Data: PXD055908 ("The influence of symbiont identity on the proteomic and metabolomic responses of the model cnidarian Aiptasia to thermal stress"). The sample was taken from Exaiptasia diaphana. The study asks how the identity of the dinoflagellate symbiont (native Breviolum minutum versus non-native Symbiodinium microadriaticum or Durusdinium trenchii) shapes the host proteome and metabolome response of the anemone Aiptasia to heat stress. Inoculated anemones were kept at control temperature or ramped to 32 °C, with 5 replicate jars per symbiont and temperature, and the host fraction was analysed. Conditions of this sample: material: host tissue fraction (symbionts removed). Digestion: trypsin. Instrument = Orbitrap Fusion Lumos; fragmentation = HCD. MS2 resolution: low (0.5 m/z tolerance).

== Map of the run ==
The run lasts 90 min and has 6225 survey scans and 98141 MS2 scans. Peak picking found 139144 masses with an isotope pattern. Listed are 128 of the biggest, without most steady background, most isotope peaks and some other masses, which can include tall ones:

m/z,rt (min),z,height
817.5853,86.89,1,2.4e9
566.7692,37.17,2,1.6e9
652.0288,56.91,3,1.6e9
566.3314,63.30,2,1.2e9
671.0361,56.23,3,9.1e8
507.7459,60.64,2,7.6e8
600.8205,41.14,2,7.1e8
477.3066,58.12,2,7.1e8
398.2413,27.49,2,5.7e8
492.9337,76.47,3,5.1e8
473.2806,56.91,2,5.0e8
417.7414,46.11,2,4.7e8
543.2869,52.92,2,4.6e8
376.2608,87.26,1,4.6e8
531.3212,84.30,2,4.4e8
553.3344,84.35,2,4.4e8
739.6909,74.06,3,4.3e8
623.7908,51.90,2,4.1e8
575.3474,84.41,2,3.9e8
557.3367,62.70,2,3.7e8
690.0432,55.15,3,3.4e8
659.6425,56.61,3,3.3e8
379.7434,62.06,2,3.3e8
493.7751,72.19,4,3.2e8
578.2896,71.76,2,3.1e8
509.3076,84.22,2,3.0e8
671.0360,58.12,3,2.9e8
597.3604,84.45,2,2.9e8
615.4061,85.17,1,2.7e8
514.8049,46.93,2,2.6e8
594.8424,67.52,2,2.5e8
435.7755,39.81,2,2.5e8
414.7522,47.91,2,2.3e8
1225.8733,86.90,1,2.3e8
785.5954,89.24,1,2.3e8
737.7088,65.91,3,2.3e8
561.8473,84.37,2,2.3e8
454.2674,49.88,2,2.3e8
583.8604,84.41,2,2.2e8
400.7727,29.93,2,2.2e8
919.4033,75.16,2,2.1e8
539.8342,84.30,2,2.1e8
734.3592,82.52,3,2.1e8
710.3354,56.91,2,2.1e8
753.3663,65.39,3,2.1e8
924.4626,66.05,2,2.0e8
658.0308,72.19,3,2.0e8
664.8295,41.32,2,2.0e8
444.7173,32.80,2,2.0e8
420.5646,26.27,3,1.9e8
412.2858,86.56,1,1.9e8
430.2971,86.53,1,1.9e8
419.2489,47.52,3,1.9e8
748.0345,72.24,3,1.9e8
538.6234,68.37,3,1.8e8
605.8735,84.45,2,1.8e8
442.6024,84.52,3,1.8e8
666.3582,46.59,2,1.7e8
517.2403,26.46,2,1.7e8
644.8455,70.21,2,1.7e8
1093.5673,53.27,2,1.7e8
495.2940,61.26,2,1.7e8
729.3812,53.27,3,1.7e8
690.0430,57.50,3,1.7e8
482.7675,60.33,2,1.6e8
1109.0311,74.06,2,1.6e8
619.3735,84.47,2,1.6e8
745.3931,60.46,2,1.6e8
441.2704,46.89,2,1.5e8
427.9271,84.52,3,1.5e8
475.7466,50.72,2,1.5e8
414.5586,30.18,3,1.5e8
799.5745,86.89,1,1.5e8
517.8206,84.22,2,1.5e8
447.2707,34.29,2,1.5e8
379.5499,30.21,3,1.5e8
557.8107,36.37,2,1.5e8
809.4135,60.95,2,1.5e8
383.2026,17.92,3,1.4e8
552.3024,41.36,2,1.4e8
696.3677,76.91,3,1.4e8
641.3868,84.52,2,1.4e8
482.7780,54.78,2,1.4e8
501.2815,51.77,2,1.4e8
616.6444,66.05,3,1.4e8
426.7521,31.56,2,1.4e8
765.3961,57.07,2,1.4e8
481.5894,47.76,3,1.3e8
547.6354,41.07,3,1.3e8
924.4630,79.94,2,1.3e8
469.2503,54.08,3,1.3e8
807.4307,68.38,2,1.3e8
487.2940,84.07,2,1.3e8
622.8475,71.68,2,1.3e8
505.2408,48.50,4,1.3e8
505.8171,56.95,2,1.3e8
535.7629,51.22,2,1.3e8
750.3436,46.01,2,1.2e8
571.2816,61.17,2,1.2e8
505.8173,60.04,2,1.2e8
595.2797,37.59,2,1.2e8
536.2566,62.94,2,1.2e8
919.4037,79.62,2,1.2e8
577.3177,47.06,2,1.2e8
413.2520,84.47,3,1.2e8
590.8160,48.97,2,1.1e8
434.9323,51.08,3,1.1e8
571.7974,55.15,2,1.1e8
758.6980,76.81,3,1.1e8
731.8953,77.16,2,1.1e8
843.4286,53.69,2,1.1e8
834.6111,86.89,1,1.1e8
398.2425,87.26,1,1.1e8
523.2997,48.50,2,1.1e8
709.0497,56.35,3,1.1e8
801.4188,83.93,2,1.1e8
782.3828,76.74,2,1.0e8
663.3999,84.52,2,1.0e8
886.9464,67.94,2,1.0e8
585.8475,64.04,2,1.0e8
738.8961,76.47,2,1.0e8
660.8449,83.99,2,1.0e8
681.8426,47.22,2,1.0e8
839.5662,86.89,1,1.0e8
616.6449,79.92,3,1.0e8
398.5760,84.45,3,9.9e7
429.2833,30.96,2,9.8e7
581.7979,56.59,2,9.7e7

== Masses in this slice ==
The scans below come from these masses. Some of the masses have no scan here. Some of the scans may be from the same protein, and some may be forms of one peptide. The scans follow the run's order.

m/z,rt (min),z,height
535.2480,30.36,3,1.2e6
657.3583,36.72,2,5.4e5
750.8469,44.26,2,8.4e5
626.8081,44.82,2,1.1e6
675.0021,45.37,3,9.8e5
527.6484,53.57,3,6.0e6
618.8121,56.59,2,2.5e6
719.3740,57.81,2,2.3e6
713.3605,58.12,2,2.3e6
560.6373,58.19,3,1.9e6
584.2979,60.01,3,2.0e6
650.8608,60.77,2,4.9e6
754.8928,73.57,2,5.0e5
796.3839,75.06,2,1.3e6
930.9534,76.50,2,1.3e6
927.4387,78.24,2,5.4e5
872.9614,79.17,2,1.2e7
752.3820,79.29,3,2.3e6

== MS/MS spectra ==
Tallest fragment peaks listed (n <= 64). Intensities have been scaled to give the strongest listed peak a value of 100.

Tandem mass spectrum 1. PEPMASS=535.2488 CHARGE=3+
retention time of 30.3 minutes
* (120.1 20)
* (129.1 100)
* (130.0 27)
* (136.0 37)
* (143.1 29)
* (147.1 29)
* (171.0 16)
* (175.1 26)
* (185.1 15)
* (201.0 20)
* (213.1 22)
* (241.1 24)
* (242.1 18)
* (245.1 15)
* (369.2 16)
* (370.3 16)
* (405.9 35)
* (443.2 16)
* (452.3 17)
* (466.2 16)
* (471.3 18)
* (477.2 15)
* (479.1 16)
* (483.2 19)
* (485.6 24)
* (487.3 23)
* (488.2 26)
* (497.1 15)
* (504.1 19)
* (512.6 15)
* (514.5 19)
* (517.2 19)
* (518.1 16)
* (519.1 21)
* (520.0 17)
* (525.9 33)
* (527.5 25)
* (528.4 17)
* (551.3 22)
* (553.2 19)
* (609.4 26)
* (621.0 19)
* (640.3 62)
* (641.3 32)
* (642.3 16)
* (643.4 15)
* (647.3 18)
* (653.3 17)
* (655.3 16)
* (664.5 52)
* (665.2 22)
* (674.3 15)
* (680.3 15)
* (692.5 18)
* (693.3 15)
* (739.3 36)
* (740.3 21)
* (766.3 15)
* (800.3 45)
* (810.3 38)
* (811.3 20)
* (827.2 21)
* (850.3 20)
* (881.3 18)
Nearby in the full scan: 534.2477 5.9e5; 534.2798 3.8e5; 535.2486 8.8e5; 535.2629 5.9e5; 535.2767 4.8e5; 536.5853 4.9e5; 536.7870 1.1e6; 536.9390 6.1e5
Sequences that fit:
* EEQDEYAVSSYKR 0.99
Assignments:
136.0 immonium Y
175.1 y1
370.3 y6++
405.9 y7++
466.2 y3
487.3 y8++
525.9 b9++
553.2 y4
609.4 y10++
640.3 y5
641.3 y5 isotope
739.3 y6
740.3 y6 isotope
810.3 y7
811.3 y7 isotope

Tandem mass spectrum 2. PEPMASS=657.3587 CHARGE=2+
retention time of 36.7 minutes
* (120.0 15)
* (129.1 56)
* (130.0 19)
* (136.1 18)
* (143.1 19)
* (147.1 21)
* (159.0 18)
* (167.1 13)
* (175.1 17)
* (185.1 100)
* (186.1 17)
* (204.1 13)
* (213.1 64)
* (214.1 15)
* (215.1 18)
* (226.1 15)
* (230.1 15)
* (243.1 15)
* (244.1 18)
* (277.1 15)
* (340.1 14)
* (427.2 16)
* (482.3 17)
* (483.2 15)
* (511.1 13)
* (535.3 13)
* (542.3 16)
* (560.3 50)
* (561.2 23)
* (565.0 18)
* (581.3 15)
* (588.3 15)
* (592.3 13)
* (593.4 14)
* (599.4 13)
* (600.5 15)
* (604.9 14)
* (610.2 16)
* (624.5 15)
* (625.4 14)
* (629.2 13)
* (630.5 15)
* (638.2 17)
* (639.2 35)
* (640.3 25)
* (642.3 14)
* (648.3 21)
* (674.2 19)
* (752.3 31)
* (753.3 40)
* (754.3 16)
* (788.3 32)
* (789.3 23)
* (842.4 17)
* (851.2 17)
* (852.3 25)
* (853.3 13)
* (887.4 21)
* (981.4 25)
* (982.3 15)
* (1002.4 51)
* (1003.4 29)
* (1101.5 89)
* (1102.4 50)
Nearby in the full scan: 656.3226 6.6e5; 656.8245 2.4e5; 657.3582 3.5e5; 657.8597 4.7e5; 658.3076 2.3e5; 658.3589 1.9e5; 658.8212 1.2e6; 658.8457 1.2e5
Sequences that fit:
* IVVDVNNPQTSK 0.99
Assignments:
129.1 y1-H2O
147.1 y1
185.1 a2
213.1 b2
427.2 b4
560.3 y5
561.2 y5 isotope
648.3 precursor-H2O++
674.2 y6
788.3 y7
887.4 y8
1002.4 y9
1003.4 y9 isotope
1101.5 y10
1102.4 y10 isotope

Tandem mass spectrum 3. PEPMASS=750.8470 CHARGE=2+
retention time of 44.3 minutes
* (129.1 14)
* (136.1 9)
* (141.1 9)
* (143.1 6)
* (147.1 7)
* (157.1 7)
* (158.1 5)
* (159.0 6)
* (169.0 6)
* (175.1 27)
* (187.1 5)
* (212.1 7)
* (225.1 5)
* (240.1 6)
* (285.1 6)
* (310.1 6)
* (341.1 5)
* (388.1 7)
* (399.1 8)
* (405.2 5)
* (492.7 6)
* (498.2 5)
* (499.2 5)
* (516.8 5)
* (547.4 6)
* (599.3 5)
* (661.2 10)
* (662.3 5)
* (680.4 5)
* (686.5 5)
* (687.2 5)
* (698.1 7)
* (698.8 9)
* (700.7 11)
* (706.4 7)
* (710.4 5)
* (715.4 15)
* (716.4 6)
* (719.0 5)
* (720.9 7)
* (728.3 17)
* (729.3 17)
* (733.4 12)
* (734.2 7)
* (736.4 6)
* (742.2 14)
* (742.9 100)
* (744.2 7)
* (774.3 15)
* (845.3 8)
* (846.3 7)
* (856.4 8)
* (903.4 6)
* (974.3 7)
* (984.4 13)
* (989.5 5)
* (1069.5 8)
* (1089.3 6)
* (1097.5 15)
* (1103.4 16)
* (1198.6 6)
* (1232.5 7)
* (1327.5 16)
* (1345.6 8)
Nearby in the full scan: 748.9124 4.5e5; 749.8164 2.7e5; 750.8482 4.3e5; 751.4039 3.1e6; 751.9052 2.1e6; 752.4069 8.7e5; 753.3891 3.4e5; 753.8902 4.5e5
Sequences that fit:
* APNEDEAIYSTYK 0.99
Assignments:
129.1 y1-H2O
136.1 immonium Y
141.1 a2
147.1 y1
169.0 b2
310.1 y2
498.2 y4
661.2 y5
662.3 y5 isotope
715.4 y12++
774.3 y6
845.3 y7
974.3 y8
1089.3 y9

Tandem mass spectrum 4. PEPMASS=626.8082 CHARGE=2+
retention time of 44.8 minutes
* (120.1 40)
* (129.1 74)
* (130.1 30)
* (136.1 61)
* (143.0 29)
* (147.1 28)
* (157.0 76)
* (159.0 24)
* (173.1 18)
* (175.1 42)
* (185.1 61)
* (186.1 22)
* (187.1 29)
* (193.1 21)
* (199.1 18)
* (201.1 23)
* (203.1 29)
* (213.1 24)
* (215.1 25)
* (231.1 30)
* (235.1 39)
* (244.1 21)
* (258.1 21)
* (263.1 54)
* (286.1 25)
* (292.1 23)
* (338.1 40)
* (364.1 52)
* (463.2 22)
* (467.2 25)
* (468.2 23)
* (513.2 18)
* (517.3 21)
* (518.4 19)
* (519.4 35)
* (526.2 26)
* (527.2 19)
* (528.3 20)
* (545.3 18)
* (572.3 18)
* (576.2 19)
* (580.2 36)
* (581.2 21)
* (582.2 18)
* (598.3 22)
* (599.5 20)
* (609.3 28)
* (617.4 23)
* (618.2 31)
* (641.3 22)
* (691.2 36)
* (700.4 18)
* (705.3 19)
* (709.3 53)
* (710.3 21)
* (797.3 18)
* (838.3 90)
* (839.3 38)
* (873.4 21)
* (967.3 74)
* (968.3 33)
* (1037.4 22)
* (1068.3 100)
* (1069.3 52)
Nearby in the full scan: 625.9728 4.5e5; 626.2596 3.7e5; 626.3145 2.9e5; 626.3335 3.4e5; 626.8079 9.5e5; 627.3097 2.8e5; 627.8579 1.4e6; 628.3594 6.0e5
Sequences that fit:
* ALTEEEIEYR 0.99
Assignments:
136.1 immonium Y
157.0 a2 or y1-H2O
175.1 y1
185.1 b2
258.1 a3
286.1 b3
338.1 y2
467.2 y3
526.2 b5-H2O
580.2 y4
709.3 y5
710.3 y5 isotope
838.3 y6
839.3 y6 isotope
967.3 y7
968.3 y7 isotope
1068.3 y8
1069.3 y8 isotope

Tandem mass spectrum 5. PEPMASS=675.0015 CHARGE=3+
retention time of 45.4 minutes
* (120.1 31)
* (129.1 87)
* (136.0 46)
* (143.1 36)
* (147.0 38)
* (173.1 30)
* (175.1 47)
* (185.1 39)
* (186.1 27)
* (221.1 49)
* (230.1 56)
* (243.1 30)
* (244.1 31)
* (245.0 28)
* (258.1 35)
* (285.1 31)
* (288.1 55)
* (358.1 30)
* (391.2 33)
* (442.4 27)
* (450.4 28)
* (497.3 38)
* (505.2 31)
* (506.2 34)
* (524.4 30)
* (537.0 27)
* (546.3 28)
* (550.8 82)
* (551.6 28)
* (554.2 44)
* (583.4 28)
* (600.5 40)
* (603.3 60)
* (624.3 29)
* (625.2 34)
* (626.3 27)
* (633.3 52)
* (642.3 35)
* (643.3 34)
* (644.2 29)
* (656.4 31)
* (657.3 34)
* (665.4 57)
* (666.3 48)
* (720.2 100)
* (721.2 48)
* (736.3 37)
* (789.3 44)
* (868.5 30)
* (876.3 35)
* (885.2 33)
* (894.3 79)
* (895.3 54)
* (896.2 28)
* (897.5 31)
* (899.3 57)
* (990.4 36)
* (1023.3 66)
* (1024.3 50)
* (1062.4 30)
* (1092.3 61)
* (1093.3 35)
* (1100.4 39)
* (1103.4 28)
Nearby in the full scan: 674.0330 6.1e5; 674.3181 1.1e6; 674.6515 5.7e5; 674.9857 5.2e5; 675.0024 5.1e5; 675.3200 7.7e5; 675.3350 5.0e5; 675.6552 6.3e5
Sequences that fit:
* KDHSDVSNQLYANYAIGK 0.95
Assignments:
136.0 immonium Y
147.0 y1
244.1 b2
442.4 b8++
450.4 y8++
506.2 b9++
583.4 b5
665.4 y6
736.3 y7
899.3 y8

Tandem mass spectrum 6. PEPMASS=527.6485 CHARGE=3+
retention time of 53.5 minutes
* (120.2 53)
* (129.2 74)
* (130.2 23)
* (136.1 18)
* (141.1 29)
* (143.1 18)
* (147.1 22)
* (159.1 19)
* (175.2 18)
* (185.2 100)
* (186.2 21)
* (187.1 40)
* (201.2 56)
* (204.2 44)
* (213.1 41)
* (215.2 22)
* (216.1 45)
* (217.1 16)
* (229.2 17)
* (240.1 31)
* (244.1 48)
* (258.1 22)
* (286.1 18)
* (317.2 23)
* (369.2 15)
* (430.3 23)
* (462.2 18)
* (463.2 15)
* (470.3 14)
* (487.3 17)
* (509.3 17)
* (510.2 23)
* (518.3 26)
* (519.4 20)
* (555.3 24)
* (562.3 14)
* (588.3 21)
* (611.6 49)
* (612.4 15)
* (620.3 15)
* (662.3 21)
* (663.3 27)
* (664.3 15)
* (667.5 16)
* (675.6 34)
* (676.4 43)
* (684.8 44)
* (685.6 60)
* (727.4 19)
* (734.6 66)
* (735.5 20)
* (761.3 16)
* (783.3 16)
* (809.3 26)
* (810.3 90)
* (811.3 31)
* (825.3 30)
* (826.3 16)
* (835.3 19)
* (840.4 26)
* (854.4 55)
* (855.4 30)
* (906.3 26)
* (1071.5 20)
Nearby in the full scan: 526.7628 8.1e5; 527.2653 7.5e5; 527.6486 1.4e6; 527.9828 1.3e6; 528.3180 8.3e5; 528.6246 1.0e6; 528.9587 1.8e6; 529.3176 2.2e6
Sequences that fit:
* IVEQEKPDIVLLGK 0.99
Assignments:
129.2 y1-H2O
147.1 y1
159.1 y3++
185.2 a2
204.2 y2
213.1 b2
317.2 y3
430.3 y4
470.3 b4 or b8++
620.3 y11++
684.8 y12++
727.4 b6
734.6 y13++
854.4 y8
855.4 y8 isotope

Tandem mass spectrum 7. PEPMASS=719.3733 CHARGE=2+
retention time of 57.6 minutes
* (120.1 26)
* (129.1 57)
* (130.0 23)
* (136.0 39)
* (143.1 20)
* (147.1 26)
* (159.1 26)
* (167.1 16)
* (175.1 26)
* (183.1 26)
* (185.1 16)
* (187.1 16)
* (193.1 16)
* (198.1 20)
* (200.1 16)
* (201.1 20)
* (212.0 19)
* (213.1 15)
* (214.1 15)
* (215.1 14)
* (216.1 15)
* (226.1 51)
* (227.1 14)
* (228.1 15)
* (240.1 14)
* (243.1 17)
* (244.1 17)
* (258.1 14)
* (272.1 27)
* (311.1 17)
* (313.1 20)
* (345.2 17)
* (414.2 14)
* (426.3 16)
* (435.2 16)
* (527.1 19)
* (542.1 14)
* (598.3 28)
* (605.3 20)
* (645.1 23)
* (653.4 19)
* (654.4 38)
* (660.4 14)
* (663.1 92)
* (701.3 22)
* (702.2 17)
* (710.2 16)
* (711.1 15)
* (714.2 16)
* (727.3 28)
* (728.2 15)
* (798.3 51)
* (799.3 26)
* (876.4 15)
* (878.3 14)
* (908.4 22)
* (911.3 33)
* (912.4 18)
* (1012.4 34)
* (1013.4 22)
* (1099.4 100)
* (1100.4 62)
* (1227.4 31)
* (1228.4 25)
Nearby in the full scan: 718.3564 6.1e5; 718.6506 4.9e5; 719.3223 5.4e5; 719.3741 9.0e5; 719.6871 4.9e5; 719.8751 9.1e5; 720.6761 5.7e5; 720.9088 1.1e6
Sequences that fit:
* IPQSTLAEYYPR 0.99
Assignments:
136.0 immonium Y
175.1 y1
183.1 a2
193.1 b2-H2O
272.1 y2
311.1 a3
426.3 b4
435.2 y3
527.1 b5
598.3 y4
663.1 y11++
727.3 y5
728.2 y5 isotope
798.3 y6
799.3 y6 isotope
911.3 y7
912.4 y7 isotope
1012.4 y8
1013.4 y8 isotope
1099.4 y9
1100.4 y9 isotope
1227.4 y10
1228.4 y10 isotope

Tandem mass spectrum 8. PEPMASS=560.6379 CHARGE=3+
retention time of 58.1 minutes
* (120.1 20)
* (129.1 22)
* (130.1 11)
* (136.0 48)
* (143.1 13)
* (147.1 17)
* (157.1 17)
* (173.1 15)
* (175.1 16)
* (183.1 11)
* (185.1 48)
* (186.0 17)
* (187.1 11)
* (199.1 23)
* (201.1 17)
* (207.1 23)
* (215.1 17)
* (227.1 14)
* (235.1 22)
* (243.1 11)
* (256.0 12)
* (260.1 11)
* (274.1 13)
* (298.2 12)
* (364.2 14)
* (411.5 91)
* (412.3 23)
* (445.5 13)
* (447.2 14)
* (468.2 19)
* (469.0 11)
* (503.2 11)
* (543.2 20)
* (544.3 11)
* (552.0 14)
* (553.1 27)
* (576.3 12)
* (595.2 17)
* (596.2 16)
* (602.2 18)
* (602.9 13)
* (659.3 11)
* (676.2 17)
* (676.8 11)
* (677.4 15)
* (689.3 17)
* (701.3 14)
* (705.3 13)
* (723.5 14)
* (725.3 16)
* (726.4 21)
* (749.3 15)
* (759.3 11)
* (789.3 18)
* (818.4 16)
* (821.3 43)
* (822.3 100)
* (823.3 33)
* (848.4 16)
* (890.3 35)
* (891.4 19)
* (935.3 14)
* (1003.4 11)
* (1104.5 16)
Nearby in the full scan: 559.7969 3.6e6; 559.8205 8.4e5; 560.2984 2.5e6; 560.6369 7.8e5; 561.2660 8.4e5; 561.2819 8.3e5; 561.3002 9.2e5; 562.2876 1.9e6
Sequences that fit:
* YAEIVTLTLNDGSKR 0.99
Assignments:
136.0 immonium Y
157.1 y1-H2O
175.1 y1
207.1 a2
235.1 b2
364.2 b3
447.2 y4
553.1 y10++
576.3 b5
602.2 y11++
676.2 y6
689.3 b13++
723.5 y13++
759.3 y14++
789.3 y7
890.3 y8
1003.4 y9
1104.5 y10

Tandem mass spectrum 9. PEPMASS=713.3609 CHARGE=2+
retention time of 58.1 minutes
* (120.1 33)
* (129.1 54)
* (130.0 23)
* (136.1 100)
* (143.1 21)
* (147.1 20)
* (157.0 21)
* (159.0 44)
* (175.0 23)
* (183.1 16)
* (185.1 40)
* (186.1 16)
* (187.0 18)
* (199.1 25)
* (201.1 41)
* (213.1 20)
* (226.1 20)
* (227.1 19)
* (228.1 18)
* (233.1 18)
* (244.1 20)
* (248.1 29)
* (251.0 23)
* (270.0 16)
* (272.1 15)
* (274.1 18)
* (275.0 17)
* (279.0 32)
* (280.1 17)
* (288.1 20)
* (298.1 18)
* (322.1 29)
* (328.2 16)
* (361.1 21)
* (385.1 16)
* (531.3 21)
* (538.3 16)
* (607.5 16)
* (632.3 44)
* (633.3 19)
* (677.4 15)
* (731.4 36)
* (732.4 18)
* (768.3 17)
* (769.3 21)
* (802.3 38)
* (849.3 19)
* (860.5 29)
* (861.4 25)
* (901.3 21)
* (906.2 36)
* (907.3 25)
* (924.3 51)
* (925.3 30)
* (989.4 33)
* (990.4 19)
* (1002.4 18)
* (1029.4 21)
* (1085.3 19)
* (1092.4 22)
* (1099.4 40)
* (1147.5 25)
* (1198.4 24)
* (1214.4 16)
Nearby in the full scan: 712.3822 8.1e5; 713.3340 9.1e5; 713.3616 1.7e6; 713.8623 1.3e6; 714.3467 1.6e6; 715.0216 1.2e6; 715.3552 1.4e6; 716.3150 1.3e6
Sequences that fit:
* YDGTEEVTGIITK 0.99
Assignments:
129.1 y1-H2O
147.1 y1
248.1 y2
251.0 a2
279.0 b2
361.1 y3
531.3 y5
632.3 y6
633.3 y6 isotope
731.4 y7
732.4 y7 isotope
860.5 y8
989.4 y9
990.4 y9 isotope
1147.5 y11

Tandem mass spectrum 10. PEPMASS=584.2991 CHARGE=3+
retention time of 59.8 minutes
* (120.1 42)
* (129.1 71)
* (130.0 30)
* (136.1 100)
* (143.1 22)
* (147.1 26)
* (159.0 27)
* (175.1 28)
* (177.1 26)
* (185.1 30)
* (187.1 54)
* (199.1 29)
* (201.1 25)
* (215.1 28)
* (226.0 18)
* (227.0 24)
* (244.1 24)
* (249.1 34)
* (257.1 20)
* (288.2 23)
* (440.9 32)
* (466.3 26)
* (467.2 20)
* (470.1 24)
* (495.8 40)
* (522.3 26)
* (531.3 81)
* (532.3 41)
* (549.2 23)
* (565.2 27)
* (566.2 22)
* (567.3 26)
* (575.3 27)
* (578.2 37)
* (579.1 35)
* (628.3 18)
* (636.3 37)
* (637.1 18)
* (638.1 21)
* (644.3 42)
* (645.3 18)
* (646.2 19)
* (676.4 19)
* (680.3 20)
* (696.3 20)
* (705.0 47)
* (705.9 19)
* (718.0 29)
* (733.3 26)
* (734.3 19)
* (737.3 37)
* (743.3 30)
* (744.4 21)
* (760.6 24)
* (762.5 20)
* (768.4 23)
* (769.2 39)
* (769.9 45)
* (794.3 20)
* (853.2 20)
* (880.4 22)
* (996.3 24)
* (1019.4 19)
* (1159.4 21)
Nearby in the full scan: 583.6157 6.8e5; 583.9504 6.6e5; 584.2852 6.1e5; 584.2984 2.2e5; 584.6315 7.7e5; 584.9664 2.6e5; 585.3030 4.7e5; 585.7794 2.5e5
Sequences that fit:
* QSTYDLYHVIPSATR 0.99
Assignments:
136.1 immonium Y
175.1 y1
199.1 b2-NH3
440.9 y8++
495.8 b8-H2O++
522.3 y9++
531.3 y5
636.3 y11++
644.3 y6
645.3 y6 isotope
680.3 a6
718.0 y12++
743.3 y7
768.4 y13++
880.4 y8

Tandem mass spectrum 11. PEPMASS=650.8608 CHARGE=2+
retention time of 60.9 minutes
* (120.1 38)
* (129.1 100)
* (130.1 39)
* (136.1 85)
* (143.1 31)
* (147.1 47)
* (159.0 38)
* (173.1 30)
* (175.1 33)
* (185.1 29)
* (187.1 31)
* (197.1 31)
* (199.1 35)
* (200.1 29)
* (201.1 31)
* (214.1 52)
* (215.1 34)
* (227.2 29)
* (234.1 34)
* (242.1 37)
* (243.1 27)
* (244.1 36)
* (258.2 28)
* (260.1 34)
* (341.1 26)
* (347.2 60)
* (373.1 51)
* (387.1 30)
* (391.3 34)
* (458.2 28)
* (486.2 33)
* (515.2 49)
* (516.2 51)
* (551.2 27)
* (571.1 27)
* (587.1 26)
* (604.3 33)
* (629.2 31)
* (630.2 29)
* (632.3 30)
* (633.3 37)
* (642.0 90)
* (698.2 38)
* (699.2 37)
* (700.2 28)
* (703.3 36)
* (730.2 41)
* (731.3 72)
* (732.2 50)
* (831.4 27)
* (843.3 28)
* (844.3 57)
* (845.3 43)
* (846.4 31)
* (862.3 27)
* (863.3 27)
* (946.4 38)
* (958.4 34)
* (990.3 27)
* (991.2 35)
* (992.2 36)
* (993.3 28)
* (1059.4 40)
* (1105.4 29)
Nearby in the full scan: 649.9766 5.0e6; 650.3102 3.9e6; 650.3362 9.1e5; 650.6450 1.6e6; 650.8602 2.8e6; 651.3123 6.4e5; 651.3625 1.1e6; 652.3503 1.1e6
Sequences that fit:
* QLLDQVEQISK 0.99
Assignments:
147.1 y1
214.1 a2
234.1 y2
242.1 b2
347.2 y3
458.2 y4-NH3
587.1 y5-NH3 or y10++
604.3 y5
642.0 precursor-H2O++
703.3 y6
831.4 y7
946.4 y8
1059.4 y9

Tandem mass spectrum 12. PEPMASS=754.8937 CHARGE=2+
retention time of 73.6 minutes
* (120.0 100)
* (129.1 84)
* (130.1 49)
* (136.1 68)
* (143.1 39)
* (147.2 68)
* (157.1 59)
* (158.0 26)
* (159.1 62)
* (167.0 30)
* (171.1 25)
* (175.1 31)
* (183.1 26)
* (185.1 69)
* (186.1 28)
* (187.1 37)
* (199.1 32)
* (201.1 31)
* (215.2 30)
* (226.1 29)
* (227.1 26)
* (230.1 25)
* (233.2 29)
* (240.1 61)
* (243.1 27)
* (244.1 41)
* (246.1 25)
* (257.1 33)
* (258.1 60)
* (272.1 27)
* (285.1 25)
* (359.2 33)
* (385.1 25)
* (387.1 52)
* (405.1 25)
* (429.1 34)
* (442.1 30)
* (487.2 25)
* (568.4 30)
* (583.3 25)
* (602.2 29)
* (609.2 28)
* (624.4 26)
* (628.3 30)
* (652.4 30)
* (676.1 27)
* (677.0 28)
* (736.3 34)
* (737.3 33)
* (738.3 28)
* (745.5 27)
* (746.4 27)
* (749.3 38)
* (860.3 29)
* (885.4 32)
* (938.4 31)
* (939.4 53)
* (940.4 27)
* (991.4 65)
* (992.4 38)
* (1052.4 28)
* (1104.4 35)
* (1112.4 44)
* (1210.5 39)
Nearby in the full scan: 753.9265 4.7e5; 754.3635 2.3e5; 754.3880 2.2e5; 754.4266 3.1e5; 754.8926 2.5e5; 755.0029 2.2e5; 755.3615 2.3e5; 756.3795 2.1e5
Sequences that fit:
* EQFLNQFDQIVK 0.99
Assignments:
120.0 immonium F
129.1 y1-H2O
147.2 y1
230.1 a2
240.1 b2-H2O
246.1 y2
258.1 b2
359.2 y3
387.1 b3-H2O
405.1 b3
487.2 y4
602.2 y5
749.3 y6
860.3 y7-NH3
991.4 y8
992.4 y8 isotope
1104.4 y9

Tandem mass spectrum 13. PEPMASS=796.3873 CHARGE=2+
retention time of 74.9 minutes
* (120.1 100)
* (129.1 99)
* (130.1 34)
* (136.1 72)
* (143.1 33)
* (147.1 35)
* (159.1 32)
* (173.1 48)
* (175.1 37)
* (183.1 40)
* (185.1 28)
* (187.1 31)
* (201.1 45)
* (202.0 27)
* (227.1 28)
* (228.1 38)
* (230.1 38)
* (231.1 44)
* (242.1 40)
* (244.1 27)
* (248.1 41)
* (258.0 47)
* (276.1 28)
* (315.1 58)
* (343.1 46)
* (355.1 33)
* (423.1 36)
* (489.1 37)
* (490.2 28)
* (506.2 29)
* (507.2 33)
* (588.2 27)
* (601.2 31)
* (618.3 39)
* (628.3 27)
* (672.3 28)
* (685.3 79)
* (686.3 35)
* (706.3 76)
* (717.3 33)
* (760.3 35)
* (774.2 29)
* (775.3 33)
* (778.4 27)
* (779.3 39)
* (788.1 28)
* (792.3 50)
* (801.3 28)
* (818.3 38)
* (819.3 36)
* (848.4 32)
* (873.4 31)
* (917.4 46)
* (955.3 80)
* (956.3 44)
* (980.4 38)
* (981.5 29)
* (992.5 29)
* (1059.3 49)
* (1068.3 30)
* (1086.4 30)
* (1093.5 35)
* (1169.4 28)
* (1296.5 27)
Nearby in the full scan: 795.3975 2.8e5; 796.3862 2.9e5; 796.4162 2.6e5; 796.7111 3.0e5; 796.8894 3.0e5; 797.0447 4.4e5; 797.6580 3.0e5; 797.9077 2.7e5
Sequences that fit:
* QFFTLYNTLDDSK 0.98
Assignments:
120.1 immonium F
129.1 y1-H2O
136.1 immonium Y
147.1 y1
248.1 a2
276.1 b2
423.1 b3
506.2 b4-H2O
507.2 b4-NH3
774.2 y7-H2O
792.3 y7
955.3 y8
956.3 y8 isotope
1068.3 y9
1169.4 y10

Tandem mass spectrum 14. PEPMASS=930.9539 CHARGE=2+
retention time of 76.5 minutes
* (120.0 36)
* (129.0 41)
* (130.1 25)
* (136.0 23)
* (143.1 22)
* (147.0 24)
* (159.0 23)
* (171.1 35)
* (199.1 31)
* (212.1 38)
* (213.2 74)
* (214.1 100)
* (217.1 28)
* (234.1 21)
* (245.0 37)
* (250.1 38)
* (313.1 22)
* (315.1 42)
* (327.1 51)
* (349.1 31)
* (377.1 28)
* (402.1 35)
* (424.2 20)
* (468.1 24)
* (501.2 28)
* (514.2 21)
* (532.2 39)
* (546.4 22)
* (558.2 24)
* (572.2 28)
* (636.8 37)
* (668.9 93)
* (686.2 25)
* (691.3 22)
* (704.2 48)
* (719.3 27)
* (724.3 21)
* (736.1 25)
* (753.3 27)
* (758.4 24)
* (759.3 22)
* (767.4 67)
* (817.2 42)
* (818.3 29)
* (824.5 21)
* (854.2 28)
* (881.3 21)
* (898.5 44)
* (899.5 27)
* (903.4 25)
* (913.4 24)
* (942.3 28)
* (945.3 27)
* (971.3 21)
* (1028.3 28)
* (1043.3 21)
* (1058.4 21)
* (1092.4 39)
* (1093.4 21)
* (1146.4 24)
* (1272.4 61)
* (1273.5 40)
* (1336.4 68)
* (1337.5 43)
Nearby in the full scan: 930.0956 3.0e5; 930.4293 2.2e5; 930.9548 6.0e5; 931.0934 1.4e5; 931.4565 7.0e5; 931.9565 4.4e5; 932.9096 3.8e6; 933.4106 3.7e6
Sequences that fit:
* (ac)-AVNPTPFFQLGDHTM(ox)K 0.99
Assignments:
120.0 immonium F
129.0 y1-H2O
147.0 y1
213.2 b2
327.1 b3
377.1 y3-H2O
424.2 b4
514.2 y4-H2O
532.2 y4
668.9 y11++
686.2 y6-H2O
704.2 y6
719.3 y12++
817.2 y7
818.3 y7 isotope
945.3 y8
1092.4 y9
1093.4 y9 isotope
1336.4 y11
1337.5 y11 isotope

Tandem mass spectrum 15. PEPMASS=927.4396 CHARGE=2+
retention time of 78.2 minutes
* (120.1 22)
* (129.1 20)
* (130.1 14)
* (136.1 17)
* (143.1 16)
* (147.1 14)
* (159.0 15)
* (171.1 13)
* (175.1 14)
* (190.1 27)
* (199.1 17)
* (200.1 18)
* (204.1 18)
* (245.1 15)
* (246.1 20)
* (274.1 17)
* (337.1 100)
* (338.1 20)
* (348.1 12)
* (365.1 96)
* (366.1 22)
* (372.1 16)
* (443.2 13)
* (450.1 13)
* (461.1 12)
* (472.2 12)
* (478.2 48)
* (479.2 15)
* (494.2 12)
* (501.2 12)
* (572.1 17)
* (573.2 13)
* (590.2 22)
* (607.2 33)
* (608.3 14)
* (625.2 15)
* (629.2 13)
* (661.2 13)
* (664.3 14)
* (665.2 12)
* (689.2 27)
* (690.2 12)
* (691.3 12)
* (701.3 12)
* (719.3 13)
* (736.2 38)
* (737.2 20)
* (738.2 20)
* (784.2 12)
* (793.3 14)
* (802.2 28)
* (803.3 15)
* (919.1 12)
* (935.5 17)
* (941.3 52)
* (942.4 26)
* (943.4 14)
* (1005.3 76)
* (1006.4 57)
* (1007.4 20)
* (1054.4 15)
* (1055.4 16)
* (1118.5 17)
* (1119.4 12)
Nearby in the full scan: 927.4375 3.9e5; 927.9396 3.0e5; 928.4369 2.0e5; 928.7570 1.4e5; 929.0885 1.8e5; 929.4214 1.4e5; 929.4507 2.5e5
Sequences that fit:
* (cam)-C(cam)FIEEIPDETM(ox)VIGK 0.60
Assignments:
120.1 immonium F
129.1 y1-H2O
147.1 y1
190.1 a1
204.1 y2
337.1 a2
365.1 b2
366.1 b2 isotope
450.1 a3
478.2 b3
479.2 b3 isotope
607.2 b4
608.3 b4 isotope
664.3 y6
736.2 b5
737.2 b5 isotope
793.3 y7
1005.3 y9
1006.4 y9 isotope
1118.5 y10
1119.4 y10 isotope

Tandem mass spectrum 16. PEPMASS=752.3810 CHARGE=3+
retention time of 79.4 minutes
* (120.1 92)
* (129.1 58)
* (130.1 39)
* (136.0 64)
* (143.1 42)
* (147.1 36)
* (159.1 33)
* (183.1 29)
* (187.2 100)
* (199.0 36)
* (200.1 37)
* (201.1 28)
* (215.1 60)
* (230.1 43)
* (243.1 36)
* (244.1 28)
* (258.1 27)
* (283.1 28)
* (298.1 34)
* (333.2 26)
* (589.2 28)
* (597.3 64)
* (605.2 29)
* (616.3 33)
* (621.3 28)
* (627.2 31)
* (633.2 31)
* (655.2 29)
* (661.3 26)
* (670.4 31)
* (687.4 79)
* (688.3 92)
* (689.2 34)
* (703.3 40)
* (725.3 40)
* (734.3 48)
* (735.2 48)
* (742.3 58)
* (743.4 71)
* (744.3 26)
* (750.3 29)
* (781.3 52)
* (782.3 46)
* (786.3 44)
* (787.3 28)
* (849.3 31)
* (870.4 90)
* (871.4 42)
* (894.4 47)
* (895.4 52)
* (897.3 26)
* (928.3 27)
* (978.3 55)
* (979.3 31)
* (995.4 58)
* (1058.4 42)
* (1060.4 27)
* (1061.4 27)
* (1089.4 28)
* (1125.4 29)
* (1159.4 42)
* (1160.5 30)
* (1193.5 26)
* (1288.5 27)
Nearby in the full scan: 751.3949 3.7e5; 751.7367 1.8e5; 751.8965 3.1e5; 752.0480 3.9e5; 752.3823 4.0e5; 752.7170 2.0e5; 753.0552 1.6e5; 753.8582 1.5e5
Sequences that fit:
* KYDVDEVEFTNQVAQVLEK with an M+1 precursor 0.95
Assignments:
120.1 immonium F
136.0 immonium Y
147.1 y1
258.1 y2-H2O
605.2 b10-NH3++ or b10-H2O++
616.3 y5
621.3 b5
687.4 y6
703.3 y12++
735.2 b12++
750.3 b6
786.3 y7
787.3 y7 isotope
849.3 b7
897.3 y8-NH3
978.3 b8
979.3 b8 isotope
1125.4 b9

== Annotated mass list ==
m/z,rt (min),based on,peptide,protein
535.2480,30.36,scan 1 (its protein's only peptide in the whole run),EEQDEYAVSSYKR,acetyl-CoA C-acetyltransferase (A0A913XQ55) (rests on one peptide)
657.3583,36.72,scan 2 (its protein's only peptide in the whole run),IVVDVNNPQTSK,Metalloreductase STEAP3 (A0A913YML6) (rests on one peptide)
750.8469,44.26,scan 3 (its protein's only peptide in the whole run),APNEDEAIYSTYK,Amine oxidase (A0A913YE09) (rests on one peptide)
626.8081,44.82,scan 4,ALTEEEIEYR,Uncharacterized protein (A0A913YAP8)
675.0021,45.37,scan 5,KDHSDVSNQLYANYAIGK,Vacuolar proton pump subunit B (A0A913X813)
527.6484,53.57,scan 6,IVEQEKPDIVLLGK,Electron transfer flavoprotein subunit beta (A0A913XH80)
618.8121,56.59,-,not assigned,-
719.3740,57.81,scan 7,IPQSTLAEYYPR,Vacuolar proton pump subunit B (A0A913X813)
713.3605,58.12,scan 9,YDGTEEVTGIITK,Uncharacterized protein (A0A913YS67)
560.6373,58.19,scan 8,YAEIVTLTLNDGSKR,Vacuolar proton pump subunit B (A0A913X813)
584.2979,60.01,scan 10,QSTYDLYHVIPSATR,Uncharacterized protein (A0A913YS67)
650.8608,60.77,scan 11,QLLDQVEQISK,GOLD domain-containing protein (A0A913X3X1)
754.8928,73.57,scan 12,EQFLNQFDQIVK,Coiled-coil domain-containing protein 93 (A0A913Y9I0)
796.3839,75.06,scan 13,QFFTLYNTLDDSK,Coiled-coil domain-containing protein 93 (A0A913Y9I0)
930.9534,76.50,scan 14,(ac)-AVNPTPFFQLGDHTM(ox)K,Xaa-Pro dipeptidase (A0A913XGE0)
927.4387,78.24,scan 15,(cam)-C(cam)FIEEIPDETM(ox)VIGK (uncertain),"GOLD domain-containing protein (A0A913X3X1), if the peptide is right"
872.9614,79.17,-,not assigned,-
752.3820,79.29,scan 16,KYDVDEVEFTNQVAQVLEK with an M+1 precursor,Xaa-Pro dipeptidase (A0A913XGE0)

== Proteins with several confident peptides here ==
- Scans 5, 7 and 8: 3 peptides of Vacuolar proton pump subunit B (A0A913X813). These scans cover residues 74-88, 419-436 and 501-512 of its 516 residues.
- Scans 9 and 10: 2 peptides of Uncharacterized protein (A0A913YS67). These scans cover residues 145-159 and 181-193 of its 283 residues.
- Scans 12 and 13: 2 peptides of Coiled-coil domain-containing protein 93 (A0A913Y9I0). These scans cover residues 527-539 and 567-578 of its 642 residues.
- Scans 14 and 16: 2 peptides of Xaa-Pro dipeptidase (A0A913XGE0). These scans cover residues 2-17 and 120-138 of its 496 residues.